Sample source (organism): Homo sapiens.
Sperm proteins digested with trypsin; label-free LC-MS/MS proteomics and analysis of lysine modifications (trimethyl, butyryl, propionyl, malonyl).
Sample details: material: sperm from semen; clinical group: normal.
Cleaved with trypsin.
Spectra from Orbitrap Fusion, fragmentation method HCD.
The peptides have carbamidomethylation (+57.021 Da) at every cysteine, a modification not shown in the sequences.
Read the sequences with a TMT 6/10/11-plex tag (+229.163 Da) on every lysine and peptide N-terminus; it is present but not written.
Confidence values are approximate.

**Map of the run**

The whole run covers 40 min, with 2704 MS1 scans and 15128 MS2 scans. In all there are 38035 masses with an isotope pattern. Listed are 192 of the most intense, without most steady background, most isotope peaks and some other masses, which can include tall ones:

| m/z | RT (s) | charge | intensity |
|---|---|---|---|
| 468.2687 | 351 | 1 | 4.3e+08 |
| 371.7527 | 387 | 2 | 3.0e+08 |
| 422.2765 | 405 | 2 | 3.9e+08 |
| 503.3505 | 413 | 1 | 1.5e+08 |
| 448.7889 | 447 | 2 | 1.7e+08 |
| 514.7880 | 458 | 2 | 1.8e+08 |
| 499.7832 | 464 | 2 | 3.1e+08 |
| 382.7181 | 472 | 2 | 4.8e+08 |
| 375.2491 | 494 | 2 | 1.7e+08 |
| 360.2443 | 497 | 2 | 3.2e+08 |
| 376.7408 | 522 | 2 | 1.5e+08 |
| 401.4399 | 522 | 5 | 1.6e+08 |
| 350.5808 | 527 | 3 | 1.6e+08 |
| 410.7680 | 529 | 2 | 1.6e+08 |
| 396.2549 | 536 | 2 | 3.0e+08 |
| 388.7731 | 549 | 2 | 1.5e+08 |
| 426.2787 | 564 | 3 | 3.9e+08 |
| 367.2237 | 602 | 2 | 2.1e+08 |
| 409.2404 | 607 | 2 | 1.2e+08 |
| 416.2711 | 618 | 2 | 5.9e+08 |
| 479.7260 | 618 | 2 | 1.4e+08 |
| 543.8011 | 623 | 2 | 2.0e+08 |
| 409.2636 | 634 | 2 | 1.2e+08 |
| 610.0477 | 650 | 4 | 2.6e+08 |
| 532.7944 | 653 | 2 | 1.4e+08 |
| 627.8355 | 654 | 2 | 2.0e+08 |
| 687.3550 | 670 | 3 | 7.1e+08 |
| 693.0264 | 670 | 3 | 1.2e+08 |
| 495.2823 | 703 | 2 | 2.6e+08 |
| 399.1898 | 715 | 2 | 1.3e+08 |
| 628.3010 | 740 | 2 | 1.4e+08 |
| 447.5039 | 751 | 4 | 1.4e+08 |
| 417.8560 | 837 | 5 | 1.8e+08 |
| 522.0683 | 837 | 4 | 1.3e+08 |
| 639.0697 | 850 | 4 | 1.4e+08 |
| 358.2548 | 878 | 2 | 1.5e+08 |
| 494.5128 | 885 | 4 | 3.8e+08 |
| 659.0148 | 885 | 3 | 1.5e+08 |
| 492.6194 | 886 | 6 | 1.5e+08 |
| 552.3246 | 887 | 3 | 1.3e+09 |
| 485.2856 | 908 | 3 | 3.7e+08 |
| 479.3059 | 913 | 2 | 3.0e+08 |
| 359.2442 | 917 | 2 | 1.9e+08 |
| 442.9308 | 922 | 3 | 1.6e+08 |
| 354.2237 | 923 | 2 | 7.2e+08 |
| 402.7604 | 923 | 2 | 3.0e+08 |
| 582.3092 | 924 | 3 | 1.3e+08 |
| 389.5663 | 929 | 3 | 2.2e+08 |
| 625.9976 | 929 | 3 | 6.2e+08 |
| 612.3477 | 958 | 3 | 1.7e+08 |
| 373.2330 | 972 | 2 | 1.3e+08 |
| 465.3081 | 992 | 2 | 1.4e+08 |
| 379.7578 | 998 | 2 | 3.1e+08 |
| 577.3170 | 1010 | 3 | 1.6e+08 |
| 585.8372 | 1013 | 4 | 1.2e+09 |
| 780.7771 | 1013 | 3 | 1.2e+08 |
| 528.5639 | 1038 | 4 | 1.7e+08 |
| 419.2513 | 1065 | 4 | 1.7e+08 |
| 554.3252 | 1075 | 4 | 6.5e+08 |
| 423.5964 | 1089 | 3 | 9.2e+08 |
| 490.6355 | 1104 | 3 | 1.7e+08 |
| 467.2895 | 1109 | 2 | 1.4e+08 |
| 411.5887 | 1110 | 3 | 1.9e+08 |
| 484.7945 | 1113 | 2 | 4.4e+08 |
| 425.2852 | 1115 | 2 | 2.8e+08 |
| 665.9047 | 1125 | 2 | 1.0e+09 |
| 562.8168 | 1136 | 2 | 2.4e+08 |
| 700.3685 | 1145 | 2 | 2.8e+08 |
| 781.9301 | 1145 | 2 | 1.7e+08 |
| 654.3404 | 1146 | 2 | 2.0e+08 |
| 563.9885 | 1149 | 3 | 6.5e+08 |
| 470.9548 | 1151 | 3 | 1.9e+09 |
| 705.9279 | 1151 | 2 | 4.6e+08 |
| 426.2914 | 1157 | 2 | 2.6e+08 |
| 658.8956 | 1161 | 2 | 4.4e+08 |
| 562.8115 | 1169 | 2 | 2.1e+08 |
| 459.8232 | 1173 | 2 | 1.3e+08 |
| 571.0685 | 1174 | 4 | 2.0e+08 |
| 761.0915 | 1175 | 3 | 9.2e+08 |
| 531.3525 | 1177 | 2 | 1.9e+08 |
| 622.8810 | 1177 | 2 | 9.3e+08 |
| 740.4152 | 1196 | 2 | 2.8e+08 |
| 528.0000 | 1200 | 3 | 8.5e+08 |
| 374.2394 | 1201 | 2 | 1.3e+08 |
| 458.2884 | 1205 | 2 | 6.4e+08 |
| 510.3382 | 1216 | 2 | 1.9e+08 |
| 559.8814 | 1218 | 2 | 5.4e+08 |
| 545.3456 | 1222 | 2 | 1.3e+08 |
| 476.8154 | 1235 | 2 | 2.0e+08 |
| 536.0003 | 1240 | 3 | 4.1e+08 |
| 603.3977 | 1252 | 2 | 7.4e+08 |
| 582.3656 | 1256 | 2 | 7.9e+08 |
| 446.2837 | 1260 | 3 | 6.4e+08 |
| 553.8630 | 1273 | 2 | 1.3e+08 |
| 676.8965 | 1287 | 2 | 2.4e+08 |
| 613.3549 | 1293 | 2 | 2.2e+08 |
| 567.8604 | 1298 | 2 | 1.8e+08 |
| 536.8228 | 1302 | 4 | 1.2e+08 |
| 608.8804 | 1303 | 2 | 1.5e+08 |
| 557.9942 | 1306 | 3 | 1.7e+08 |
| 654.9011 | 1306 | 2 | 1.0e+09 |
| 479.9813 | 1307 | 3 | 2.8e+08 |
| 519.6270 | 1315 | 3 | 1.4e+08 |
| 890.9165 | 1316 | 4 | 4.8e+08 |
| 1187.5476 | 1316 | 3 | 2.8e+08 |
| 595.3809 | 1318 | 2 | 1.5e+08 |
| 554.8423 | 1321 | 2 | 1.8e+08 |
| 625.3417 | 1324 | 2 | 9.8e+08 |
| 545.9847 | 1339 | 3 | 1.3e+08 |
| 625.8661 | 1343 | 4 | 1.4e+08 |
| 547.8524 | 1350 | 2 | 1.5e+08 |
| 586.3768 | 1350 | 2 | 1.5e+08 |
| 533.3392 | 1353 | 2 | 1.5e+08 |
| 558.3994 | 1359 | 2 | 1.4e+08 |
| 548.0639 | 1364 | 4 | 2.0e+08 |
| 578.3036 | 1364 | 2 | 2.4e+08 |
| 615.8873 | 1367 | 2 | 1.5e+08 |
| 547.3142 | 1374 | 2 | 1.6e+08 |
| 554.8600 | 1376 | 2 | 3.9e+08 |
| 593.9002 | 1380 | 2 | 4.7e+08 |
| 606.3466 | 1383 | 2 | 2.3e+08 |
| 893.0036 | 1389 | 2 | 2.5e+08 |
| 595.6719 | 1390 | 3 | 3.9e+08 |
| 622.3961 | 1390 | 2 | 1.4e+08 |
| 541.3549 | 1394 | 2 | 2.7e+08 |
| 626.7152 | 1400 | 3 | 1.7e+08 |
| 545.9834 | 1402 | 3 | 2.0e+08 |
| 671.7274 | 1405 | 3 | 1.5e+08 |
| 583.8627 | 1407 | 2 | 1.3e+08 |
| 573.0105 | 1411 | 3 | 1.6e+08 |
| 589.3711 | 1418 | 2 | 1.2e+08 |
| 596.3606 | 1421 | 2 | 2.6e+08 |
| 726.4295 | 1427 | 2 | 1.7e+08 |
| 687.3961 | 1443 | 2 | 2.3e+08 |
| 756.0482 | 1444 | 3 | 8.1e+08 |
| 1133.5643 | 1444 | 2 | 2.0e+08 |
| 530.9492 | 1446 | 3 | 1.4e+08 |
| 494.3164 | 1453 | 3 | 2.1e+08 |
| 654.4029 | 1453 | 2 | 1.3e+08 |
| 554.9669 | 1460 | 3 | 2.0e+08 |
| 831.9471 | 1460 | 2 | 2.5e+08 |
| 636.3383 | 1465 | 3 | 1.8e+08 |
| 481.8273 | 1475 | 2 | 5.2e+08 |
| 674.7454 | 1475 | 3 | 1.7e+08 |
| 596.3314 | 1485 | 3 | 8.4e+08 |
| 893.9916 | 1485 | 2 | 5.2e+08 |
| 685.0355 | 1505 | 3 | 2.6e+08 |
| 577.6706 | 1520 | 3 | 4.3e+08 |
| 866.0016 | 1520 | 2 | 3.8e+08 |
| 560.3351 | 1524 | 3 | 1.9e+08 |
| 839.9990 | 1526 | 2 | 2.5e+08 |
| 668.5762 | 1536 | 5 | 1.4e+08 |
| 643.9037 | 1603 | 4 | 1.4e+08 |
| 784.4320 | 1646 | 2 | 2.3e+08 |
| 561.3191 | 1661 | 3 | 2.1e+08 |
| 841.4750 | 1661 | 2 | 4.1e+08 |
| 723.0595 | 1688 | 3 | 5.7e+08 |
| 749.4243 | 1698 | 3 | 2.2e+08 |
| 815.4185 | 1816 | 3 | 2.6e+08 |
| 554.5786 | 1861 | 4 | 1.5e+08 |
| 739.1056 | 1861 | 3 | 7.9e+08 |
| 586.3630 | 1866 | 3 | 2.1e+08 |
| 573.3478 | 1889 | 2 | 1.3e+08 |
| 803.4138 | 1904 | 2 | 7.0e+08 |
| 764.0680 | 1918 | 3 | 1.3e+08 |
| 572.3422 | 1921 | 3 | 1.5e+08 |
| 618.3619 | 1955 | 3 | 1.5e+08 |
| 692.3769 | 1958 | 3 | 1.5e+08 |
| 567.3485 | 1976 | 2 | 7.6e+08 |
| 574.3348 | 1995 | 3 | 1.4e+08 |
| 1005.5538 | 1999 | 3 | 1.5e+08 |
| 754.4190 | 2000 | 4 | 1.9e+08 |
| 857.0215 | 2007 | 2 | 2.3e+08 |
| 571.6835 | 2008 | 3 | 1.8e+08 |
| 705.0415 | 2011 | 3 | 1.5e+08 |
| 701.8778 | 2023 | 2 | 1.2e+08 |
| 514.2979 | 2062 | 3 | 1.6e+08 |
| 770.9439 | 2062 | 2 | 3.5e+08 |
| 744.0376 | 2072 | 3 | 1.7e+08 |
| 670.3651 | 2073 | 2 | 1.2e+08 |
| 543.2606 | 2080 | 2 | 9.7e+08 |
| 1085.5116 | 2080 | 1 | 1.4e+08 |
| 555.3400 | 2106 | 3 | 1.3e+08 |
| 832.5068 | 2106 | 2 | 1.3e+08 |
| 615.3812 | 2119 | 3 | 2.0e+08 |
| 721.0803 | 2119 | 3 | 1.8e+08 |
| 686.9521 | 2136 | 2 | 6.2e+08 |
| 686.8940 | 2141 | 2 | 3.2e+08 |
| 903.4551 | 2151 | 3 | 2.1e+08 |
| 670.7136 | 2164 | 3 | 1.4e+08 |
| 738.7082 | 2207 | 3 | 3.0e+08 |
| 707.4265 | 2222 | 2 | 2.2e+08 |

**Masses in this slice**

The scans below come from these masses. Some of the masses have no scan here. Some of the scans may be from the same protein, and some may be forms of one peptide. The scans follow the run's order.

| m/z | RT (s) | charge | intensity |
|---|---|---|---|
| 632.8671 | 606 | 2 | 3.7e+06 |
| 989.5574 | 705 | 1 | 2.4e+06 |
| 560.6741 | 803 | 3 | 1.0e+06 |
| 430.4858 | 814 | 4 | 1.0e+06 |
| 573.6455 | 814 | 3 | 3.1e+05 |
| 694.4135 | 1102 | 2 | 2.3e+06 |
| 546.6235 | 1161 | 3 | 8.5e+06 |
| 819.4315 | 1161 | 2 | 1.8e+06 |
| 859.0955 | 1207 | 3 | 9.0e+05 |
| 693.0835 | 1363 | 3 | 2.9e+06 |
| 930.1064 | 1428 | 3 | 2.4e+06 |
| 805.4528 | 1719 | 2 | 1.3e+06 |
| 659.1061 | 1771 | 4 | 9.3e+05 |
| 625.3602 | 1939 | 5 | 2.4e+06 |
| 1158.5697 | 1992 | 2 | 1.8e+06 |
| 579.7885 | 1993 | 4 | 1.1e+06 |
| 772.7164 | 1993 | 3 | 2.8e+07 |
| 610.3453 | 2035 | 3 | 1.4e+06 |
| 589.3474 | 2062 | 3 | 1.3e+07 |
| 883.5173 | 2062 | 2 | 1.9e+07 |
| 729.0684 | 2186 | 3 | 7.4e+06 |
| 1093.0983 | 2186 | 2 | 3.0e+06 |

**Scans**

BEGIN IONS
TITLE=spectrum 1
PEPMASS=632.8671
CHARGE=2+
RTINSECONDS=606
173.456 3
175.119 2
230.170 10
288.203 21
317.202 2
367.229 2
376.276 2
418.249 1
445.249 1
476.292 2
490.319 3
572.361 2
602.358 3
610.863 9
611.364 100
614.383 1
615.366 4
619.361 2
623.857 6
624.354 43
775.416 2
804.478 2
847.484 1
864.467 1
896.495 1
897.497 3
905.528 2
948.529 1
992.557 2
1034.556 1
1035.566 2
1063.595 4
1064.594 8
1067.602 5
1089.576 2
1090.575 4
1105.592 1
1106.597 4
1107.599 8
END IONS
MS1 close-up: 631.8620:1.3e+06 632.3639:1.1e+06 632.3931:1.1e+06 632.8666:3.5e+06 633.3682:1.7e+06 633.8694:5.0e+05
Fragment assignments: y1 (376.276); y2 (490.319); y6 (847.484); y7 (948.529); b1 (317.202); b2 (418.249); b6 (775.416); precursor-H2O++ (623.857); precursor-NH3++ (624.354); whole tag (230.170)
Peptide matches:
1. STASAQNK	moderate
2. STEGERK	very weak
Different peptides fit this precursor.

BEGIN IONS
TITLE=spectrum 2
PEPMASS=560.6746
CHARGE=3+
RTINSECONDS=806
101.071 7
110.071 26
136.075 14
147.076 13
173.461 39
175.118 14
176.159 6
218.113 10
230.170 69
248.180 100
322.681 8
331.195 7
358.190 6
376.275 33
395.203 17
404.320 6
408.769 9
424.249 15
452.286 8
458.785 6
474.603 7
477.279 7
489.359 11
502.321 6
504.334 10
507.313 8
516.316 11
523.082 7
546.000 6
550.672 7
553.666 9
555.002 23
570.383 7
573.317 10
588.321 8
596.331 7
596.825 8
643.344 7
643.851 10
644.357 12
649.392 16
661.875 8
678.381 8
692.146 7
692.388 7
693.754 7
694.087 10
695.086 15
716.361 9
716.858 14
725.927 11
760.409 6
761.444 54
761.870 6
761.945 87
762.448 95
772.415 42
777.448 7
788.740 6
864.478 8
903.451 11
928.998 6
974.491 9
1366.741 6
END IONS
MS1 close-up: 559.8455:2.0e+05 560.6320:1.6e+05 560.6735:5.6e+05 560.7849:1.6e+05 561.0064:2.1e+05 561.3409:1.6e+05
Fragment assignments: y1 (376.275); y2 (489.359); y3 (649.392); y4 (777.448); y5 (864.478); b3++ (408.769); b4++ (452.286); b5++ (516.316); b6++ (596.331); b5-H2O++ (507.313); b7-NH3++ (644.357); precursor-NH3+++ (555.002); imm. Q (101.071); whole tag (230.170)
Peptide matches:
1. KQTSQCLK	very strong

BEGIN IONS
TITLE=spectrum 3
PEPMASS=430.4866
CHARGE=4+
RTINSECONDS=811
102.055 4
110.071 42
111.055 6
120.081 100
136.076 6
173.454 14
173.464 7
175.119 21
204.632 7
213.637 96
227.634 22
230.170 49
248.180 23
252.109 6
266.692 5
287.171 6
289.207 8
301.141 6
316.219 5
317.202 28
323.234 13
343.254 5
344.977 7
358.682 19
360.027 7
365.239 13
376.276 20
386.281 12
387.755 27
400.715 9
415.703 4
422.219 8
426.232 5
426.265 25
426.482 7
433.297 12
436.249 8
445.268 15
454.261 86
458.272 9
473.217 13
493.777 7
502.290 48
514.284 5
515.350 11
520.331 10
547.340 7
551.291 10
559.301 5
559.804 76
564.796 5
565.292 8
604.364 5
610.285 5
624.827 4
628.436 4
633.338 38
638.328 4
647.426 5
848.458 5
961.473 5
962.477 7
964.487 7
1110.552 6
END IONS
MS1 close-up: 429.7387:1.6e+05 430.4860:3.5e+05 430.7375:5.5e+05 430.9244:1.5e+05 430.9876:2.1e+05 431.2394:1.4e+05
Fragment assignments: y1 (175.119); y2++ (266.692); y3++ (323.234); y4++ (387.755); y5++ (445.268); y6++ (502.290); y7++ (559.804); y8++ (633.338); b1 (317.202); b2 (454.261); b2++ (227.634); b4++ (358.682); b5++ (415.703); b6++ (473.217); y2-NH3 (515.350); y3-NH3 (628.436); y6-NH3++ (493.777); y7-NH3++ (551.291); y8-NH3++ (624.827); b2-H2O (436.249); a1 (289.207); a2 (426.265); precursor-NH3++++ (426.232); imm. E (102.055); imm. H (110.071); imm. F (120.081); whole tag (230.170); precursor-NH3++++ iso1 (426.482)
Peptide matches:
1. SHFDNDEIKR	very strong

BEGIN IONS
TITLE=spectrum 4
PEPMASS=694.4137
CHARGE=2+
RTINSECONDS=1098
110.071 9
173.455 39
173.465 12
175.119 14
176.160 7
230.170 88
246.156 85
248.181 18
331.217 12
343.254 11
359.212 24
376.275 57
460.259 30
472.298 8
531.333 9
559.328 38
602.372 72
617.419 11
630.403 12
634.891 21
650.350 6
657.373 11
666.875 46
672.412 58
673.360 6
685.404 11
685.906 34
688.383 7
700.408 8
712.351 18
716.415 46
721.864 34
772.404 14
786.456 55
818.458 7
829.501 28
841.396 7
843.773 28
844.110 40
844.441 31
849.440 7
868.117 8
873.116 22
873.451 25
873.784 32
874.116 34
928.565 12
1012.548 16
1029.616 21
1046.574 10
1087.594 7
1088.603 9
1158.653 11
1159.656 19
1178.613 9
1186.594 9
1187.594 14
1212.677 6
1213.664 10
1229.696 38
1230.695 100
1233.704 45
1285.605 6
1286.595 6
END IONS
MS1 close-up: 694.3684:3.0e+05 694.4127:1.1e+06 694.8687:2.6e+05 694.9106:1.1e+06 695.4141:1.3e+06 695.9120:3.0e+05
Fragment assignments: y1 (376.275); y3 (602.372); y4 (716.415); y5 (829.501); y6 (928.565); y7 (1029.616); b1 (359.212); b2 (460.259); b3 (559.328); b4 (672.412); b5 (786.456); b7 (1012.548); a1 (331.217); a3 (531.333); precursor-H2O++ (685.404); precursor-NH3++ (685.906); whole tag (230.170)
Peptide matches:
1. ETVINPEK	very strong

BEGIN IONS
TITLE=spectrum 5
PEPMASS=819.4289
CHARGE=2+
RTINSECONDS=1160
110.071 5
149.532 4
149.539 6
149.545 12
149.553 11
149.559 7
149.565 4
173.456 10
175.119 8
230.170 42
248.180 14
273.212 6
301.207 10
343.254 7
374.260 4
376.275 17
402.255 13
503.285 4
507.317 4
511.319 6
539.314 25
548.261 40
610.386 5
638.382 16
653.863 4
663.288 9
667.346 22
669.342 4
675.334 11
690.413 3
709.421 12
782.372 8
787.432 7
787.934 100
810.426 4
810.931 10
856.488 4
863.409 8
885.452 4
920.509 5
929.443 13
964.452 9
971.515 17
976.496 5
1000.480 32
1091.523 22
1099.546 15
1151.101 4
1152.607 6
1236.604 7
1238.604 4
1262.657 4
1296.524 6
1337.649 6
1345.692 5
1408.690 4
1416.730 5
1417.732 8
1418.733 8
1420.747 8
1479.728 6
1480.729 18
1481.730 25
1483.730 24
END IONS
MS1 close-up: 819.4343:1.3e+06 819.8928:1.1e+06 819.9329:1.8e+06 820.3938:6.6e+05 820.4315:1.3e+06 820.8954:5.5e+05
Fragment assignments: y1 (376.275); y2 (507.317); y3 (667.346); y4 (782.372); y5 (929.443); y6 (1000.480); y7 (1099.546); y8 (1236.604); y9 (1337.649); b1 (301.207); b2 (402.255); b3 (539.314); b4 (638.382); b5 (709.421); b6 (856.488); b7 (971.515); a1 (273.212); a2 (374.260); a3 (511.319); a4 (610.386); precursor-H2O++ (810.426); imm. H (110.071); whole tag (230.170)
Peptide matches:
1. ATHVAFDCMK	very strong

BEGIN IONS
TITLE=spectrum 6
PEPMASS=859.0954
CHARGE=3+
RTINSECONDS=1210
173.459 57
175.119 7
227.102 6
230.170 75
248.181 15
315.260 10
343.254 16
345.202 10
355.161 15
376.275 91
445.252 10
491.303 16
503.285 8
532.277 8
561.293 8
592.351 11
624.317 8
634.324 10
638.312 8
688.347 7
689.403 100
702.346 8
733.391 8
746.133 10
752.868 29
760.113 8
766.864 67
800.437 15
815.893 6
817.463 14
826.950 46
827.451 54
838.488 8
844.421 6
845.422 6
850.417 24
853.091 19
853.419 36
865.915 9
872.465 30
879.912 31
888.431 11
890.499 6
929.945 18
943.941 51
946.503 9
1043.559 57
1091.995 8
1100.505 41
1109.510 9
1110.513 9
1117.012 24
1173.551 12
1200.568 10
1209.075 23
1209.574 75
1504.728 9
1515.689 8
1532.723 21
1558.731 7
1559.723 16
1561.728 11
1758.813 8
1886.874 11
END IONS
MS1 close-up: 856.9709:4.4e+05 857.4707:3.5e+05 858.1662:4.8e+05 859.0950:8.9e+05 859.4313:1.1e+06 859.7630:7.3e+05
Fragment assignments: y1 (376.275); y2 (491.303); y3 (592.351); y4 (689.403); y4++ (345.202); y5 (817.463); y6 (946.503); y7 (1043.559); y16++ (1117.012); b1 (343.254); b2 (503.285); b3 (634.324); b4 (733.391); b5++ (445.252); b8++ (638.312); b9++ (702.346); b10 (1532.723); b10++ (766.864); b12 (1758.813); b12++ (879.912); b13 (1886.874); b13++ (943.941); b16++ (1100.505); y5-NH3 (800.437); b5-NH3 (872.465); b10-NH3 (1515.689); b16-NH3++ (1091.995); a1 (315.260); a10 (1504.728); precursor-H2O+++ (853.091); precursor-NH3+++ (853.419); int EP (227.102); int QEP (355.161); whole tag (230.170)
Peptide matches:
1. LCMVRPCEQEPEQPTDK	very strong

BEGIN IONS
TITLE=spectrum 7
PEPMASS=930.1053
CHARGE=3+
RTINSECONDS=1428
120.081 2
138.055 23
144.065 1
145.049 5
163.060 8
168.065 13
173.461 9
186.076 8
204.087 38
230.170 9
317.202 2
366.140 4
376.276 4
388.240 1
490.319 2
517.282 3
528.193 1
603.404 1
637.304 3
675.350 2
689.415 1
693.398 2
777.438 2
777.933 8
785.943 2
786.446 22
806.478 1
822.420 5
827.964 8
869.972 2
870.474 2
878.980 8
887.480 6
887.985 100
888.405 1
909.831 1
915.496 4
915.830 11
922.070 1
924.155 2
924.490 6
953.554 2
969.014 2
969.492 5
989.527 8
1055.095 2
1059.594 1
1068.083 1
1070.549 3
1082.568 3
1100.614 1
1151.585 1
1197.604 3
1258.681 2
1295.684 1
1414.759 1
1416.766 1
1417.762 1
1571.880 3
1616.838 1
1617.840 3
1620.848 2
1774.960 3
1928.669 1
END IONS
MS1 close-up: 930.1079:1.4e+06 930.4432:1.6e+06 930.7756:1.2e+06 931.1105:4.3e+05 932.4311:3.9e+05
Fragment assignments: y1 (376.276); y2 (490.319); y3 (603.404); b1 (317.202); b2 (388.240); b3 (517.282); b5 (675.350); b6 (822.420); b7 (969.492); b8 (1082.568); HexNAc fragment (138.055); HexNAc fragment (144.065); HexNAc-2H2O (168.065); HexNAc-H2O (186.076); HexNAc (204.087); HexHexNAc (366.140); Hex2HexNAc (528.193); Y0++ (786.446); Y1++ (887.985); Y2++ (989.527); Y3++ (1070.549); Y4++ (1151.585); Y0 (1571.880); Y1 (1774.960); imm. F (120.081); whole tag (230.170)
Peptide matches:
1. SAEGTFFIN(+1216.42)K	strong

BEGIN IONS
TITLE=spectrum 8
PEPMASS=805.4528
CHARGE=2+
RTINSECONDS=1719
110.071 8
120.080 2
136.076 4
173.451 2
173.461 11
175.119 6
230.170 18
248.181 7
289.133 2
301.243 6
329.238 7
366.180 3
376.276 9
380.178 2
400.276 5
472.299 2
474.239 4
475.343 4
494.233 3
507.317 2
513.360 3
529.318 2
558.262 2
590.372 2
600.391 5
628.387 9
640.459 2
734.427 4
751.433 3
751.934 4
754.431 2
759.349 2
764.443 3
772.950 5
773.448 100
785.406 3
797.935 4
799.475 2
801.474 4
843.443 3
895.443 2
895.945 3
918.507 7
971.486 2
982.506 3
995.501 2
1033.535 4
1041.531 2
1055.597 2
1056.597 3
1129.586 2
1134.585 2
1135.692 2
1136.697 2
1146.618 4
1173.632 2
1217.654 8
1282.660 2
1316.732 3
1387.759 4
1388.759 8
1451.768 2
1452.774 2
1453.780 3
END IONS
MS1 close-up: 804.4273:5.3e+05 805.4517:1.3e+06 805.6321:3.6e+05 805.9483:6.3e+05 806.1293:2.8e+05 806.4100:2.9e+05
Fragment assignments: y1 (175.119); y6 (734.427); y8 (982.506); b1 (329.238); b2 (400.276); b3 (513.360); b4 (628.387); y2-NH3 (289.133); y8-CH4SO (918.507); y9-CH4SO (1033.535); y10-CH4SO (1146.618); y11-CH4SO (1217.654); b9-H2O (1173.632); a1 (301.243); a4 (600.391); precursor-CH4SO++ (773.448); whole tag (230.170)
Peptide matches:
1. VALDM(+15.99)TTLTIMR	strong

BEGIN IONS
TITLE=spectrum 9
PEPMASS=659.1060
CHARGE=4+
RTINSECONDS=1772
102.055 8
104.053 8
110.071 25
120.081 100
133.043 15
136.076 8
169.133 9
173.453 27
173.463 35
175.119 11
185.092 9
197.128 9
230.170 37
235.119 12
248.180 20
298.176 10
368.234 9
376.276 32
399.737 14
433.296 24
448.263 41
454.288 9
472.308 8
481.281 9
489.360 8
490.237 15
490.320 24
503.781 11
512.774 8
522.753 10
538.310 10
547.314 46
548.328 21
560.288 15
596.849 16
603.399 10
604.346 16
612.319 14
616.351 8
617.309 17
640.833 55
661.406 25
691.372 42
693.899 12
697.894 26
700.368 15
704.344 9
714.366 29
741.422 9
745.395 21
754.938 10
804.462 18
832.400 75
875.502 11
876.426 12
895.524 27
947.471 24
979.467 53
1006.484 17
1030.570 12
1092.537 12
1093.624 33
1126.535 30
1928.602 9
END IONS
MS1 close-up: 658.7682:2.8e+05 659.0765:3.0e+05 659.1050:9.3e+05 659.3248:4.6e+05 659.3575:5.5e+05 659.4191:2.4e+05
Fragment assignments: y1 (376.276); y2 (433.296); y3 (548.328); y4 (661.406); y5++ (399.737); y6 (895.524); y6++ (448.263); y8 (1093.624); y8++ (547.314); y9++ (596.849); y11++ (697.894); b3 (560.288); b4 (617.309); b5 (704.344); b6 (832.400); b7 (979.467); b8 (1126.535); y8-H2O++ (538.310); b18-NH3++ (1092.537); int VP-CO (169.133); int VP (197.128); int PH (235.119); int TVP (298.176); imm. H (110.071); imm. F (120.081); whole tag (230.170)
Peptide matches:
1. NTN(+0.98)GSQFFITTVPTPHLDGK	moderate
2. N(+0.98)TNGSQFFITTVPTPHLDGK	very weak
Same sequence; the site is what is uncertain.

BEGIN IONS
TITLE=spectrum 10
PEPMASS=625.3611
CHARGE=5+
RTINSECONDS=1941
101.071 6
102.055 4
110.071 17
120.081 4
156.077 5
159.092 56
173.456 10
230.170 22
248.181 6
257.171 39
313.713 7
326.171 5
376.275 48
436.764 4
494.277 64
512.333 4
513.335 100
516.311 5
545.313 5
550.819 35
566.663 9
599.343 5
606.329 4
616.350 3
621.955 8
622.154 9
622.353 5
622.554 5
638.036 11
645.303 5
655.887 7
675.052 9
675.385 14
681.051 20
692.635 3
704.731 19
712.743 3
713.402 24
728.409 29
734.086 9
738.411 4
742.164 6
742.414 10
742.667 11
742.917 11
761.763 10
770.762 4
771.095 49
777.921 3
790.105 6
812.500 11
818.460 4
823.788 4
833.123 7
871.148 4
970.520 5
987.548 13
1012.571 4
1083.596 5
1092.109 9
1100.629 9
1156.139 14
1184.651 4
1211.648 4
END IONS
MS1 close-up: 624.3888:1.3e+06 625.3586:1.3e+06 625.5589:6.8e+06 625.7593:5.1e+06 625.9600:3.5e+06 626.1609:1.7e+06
Fragment assignments: y1 (376.275); y2 (513.335); y2++ (257.171); y3++ (313.713); y4 (812.500); y10+++ (566.663); y13+++ (675.052); y14+++ (712.743); b5++ (436.764); b6 (987.548); b6++ (494.277); b7 (1100.629); b7++ (550.819); b8++ (599.343); b9++ (655.887); b10++ (713.402); b11++ (777.921); b12+++ (638.036); b13+++ (681.051); b14+++ (704.731); b15++ (1092.109); b15+++ (728.409); b16++ (1156.139); b16+++ (771.095); b17+++ (833.123); b2-NH3 (516.311); b6-NH3 (970.520); b7-NH3 (1083.596); precursor-NH3^5 (621.955); int DIP (326.171); int EKE (616.350); imm. Q (101.071); imm. E (102.055); imm. H (110.071); imm. F (120.081); imm. W (159.092); whole tag (230.170); precursor-NH3^5 iso1 (622.154); precursor-NH3^5 iso2 (622.353); precursor-NH3^5 iso3 (622.554); y13+++ iso1 (675.385)
Peptide matches:
1. RFPLEDIPLDEKEAAQWLHK	very strong

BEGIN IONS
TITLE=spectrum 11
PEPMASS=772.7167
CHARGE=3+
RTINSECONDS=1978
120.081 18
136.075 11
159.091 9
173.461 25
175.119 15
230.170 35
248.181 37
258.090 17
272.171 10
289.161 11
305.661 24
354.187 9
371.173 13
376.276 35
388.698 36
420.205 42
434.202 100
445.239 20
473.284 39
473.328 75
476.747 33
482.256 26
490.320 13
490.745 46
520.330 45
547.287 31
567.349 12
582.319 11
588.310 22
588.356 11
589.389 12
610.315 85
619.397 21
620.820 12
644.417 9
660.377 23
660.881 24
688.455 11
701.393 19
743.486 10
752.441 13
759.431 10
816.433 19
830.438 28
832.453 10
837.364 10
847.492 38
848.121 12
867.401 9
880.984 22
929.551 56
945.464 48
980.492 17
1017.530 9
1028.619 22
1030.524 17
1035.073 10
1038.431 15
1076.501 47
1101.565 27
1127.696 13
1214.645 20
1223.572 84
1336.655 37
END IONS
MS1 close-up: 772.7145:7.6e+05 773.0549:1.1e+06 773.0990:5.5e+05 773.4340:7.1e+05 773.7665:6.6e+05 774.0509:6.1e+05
Fragment assignments: y1 (175.119); y3 (289.161); y5 (473.284); y6 (588.310); y7 (701.393); y8 (830.438); y9 (945.464); y10 (1076.501); y11 (1223.572); y12 (1336.655); b2 (482.256); b3 (610.315); b3++ (305.661); b4++ (354.187); b5 (867.401); b5++ (434.202); b6++ (490.745); b7++ (547.287); b8++ (620.820); a3 (582.319); int PC (258.090); int PCI (371.173); imm. F (120.081); whole tag (230.170)
Peptide matches:
1. DHQPCIIFMDEIDAIGGR	very strong
Likely interfering peptide: LITSVADVVNNDPMVGSK, 3+, precursor 773.10. Ions: y1 (376.276); y3 (520.330); y4 (619.397); b4 (644.417); b5 (743.486); y6 (847.492); b7 (929.551); b8 (1028.619)

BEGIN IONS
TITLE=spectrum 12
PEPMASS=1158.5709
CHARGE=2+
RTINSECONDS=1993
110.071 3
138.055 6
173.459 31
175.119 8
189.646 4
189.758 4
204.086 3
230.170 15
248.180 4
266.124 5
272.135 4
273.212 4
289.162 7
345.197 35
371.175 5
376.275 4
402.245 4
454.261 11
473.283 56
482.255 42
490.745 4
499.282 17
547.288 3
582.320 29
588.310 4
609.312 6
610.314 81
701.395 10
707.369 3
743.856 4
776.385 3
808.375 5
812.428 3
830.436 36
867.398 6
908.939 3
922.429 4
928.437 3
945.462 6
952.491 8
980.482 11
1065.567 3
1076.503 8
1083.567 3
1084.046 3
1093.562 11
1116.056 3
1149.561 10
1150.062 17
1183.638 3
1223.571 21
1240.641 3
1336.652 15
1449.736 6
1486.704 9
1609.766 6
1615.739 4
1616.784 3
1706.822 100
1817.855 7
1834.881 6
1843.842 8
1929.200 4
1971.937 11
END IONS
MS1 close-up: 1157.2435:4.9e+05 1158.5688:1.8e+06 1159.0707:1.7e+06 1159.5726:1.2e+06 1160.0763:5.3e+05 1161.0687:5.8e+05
Same neutral mass as scan 11, in a different charge state and at about the same time. The peaks in common include scan 11's y5, y6, y7, y8, y9, y10, y11 and y12.
Fragment assignments: y1 (175.119); y3 (289.162); y4 (402.245); y5 (473.283); y6 (588.310); y7 (701.395); y8 (830.436); y9 (945.462); y10 (1076.503); y11 (1223.571); y12 (1336.652); y13 (1449.736); y14 (1609.766); y15 (1706.822); y16 (1834.881); y17 (1971.937); b1 (345.197); b2 (482.255); b3 (610.314); b4 (707.369); b5 (867.398); b6 (980.482); b7 (1093.562); b8 (1240.641); b10 (1486.704); b10++ (743.856); b11 (1615.739); b11++ (808.375); b13 (1843.842); b13++ (922.429); y3-NH3 (272.135); y8-H2O (812.428); y9-NH3 (928.437); y16-NH3 (1817.855); y16-H2O++ (908.939); a2 (454.261); a3 (582.320); a6 (952.491); a7 (1065.567); precursor-H2O++ (1149.561); precursor-NH3++ (1150.062); int HQ (266.124); int PCI (371.175); imm. H (110.071); whole tag (230.170)
Peptide matches:
1. DHQPCIIFMDEIDAIGGR	very strong

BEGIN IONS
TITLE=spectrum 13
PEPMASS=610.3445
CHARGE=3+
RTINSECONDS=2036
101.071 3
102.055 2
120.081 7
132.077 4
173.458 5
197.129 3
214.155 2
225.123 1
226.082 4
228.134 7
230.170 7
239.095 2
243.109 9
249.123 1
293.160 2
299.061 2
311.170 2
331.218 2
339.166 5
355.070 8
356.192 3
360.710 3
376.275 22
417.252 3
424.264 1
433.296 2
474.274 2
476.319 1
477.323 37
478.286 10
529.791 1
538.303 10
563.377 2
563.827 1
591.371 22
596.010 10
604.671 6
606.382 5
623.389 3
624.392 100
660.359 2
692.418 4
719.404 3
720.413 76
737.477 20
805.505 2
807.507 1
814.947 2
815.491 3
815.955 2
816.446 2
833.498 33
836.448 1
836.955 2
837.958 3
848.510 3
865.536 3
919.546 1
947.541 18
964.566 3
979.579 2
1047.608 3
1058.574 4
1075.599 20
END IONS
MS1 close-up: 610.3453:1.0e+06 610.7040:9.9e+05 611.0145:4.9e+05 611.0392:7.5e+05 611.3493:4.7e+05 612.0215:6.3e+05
Fragment assignments: -
Peptide matches: not identified

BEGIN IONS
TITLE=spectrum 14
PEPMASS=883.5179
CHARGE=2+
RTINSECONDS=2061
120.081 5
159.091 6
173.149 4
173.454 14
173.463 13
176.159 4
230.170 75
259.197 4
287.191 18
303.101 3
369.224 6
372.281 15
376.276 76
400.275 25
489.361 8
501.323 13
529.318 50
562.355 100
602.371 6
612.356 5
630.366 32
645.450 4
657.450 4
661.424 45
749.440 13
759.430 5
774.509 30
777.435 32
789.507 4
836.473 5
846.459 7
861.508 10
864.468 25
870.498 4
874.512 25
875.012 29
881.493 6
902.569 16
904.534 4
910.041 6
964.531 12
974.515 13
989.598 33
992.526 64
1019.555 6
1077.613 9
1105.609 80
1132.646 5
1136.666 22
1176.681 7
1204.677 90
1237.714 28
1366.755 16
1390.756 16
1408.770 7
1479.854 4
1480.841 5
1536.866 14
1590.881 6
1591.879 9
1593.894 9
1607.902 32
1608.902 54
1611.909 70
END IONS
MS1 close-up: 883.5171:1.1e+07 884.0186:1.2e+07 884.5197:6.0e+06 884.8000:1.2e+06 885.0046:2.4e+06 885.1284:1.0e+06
Fragment assignments: y1 (376.276); y2 (562.355); y3 (661.424); y4 (774.509); y5 (902.569); y6 (989.598); y7 (1136.666); y8 (1237.714); y9 (1366.755); y10 (1479.854); b1 (287.191); b2 (400.275); b3 (529.318); b4 (630.366); b5 (777.435); b6 (864.468); b7 (992.526); b8 (1105.609); b9 (1204.677); b10 (1390.756); b4-H2O (612.356); b5-H2O (759.430); b6-H2O (846.459); b7-H2O (974.515); a1 (259.197); a2 (372.281); a3 (501.323); a4 (602.371); a5 (749.440); a6 (836.473); a7 (964.531); a8 (1077.613); a9 (1176.681); precursor-H2O++ (874.512); precursor-NH3++ (875.012); imm. F (120.081); imm. W (159.091); whole tag (230.170)
Peptide matches:
1. GLETFSQLVWK	very strong

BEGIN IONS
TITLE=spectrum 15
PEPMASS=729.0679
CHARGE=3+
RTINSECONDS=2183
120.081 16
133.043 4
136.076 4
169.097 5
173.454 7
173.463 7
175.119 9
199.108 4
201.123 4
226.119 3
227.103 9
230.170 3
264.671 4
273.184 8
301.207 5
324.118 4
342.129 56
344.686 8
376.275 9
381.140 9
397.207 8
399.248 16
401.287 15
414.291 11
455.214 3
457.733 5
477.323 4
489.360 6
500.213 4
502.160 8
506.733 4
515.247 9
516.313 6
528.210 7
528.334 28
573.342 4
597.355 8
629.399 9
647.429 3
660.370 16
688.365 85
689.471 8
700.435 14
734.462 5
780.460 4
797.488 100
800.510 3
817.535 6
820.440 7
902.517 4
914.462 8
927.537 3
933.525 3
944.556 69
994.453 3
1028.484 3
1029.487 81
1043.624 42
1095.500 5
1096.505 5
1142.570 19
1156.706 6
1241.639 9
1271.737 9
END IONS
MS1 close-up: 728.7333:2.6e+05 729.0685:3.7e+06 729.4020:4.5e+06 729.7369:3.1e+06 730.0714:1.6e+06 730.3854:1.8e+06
Fragment assignments: y1 (175.119); y3 (401.287); y4 (516.313); y5 (629.399); y6 (700.435); y7 (797.488); y7++ (399.248); y8 (944.556); y9 (1043.624); y10 (1156.706); y11 (1271.737); b1 (301.207); b2 (414.291); b3 (528.334); b4 (688.365); b6 (914.462); b7 (1029.487); b8 (1142.570); b9 (1241.639); y7-NH3 (780.460); y8-NH3 (927.537); a4 (660.370); int PA (169.097); int PE-CO (199.108); int PE (227.103); int PED-H2O (324.118); int PED (342.129); int PALD (397.207); int PEDI (455.214); int CPED (502.160); imm. F (120.081); imm. C(cam) (133.043); whole tag (230.170)
Peptide matches:
1. AINCPEDIVFPALDILR	very strong

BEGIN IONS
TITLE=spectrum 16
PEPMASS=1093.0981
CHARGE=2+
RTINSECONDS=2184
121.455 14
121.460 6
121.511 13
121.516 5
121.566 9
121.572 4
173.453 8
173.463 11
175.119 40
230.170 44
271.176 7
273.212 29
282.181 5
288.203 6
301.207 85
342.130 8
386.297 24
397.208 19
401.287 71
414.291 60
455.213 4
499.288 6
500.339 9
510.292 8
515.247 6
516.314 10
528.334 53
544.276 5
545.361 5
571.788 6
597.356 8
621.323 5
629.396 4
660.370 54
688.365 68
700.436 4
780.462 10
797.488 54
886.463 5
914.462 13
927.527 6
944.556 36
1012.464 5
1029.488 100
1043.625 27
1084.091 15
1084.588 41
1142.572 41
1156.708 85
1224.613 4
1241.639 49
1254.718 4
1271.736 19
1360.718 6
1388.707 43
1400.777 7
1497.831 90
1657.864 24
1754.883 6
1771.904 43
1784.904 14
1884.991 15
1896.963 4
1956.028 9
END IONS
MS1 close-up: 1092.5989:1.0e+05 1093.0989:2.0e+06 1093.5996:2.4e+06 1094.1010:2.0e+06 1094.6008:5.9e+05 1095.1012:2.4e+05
The same neutral mass as scan 15, in a different charge state and at about the same time. The peaks in common include that scan's y4, y5, y6, y7, y8, y9, y10 and y11.
Fragment assignments: y1 (175.119); y2 (288.203); y3 (401.287); y4 (516.314); y5 (629.396); y6 (700.436); y7 (797.488); y8 (944.556); y9 (1043.625); y10 (1156.708); y11 (1271.736); y12 (1400.777); y13 (1497.831); y14 (1657.864); y15 (1771.904); y15++ (886.463); y16 (1884.991); b1 (301.207); b2 (414.291); b3 (528.334); b4 (688.365); b6 (914.462); b7 (1029.488); b8 (1142.572); b9 (1241.639); b10 (1388.707); b14 (1784.904); y2-NH3 (271.176); y4-NH3 (499.288); y7-NH3 (780.462); y8-NH3 (927.527); y11-NH3 (1254.718); y15-NH3 (1754.883); b7-NH3 (1012.464); b9-NH3 (1224.613); a1 (273.212); a2 (386.297); a3 (500.339); a4 (660.370); a10 (1360.718); precursor-H2O++ (1084.091); precursor-NH3++ (1084.588); int PAL (282.181); int PED (342.130); int PALD (397.208); int PEDI (455.213); int PALDI (510.292); whole tag (230.170)
Peptide matches:
1. AINCPEDIVFPALDILR	very strong

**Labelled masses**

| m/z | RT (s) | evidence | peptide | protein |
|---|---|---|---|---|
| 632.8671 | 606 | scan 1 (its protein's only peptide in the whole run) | STASAQNK (uncertain) | FANCD2, if the peptide is right (rests on one peptide) |
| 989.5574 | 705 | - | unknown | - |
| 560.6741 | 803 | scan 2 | KQTSQCLK | LARS1 |
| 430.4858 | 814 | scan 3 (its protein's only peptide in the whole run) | SHFDNDEIKR | PPP3R2 (rests on one peptide) |
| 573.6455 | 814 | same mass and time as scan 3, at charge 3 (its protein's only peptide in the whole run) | SHFDNDEIKR | PPP3R2 (rests on one peptide) |
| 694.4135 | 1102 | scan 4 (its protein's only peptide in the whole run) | ETVINPEK | TC2N (rests on one peptide) |
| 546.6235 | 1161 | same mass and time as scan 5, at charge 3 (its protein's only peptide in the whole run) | ATHVAFDCMK | AGPAT5 (rests on one peptide) |
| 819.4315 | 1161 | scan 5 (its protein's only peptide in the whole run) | ATHVAFDCMK | AGPAT5 (rests on one peptide) |
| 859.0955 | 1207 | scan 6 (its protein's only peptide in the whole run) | LCMVRPCEQEPEQPTDK | CCN3 (rests on one peptide) |
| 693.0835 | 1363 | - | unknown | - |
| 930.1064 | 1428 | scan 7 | SAEGTFFIN(+1216.42)K | HEXA |
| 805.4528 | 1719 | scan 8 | VALDM(+15.99)TTLTIMR | PSMC6 |
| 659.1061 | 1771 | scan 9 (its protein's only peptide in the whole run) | NTN(+0.98)GSQFFITTVPTPHLDGK (site uncertain) | PPID (rests on one peptide) |
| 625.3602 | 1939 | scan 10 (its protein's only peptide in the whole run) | RFPLEDIPLDEKEAAQWLHK | AGPAT3 (rests on one peptide) |
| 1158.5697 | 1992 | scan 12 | DHQPCIIFMDEIDAIGGR | PSMC6 |
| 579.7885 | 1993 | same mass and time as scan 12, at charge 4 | DHQPCIIFMDEIDAIGGR | PSMC6 |
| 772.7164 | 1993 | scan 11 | DHQPCIIFMDEIDAIGGR | PSMC6 |
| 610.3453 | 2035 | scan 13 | unknown | - |
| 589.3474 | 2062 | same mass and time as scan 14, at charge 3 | GLETFSQLVWK | HEXA |
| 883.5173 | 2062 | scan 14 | GLETFSQLVWK | HEXA |
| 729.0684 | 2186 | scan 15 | AINCPEDIVFPALDILR | PLAA |
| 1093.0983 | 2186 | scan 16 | AINCPEDIVFPALDILR | PLAA |

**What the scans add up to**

- Scans 7 and 14: 2 peptides of Beta-hexosaminidase subunit alpha (HEXA, P06865). These scans cover residues 138-158 of its 529 residues.
- Scans 8, 11 and 12: 2 peptides of 26S proteasome regulatory subunit 10B (PSMC6, P62333). These scans cover residues 98-109 and 224-241 of its 389 residues.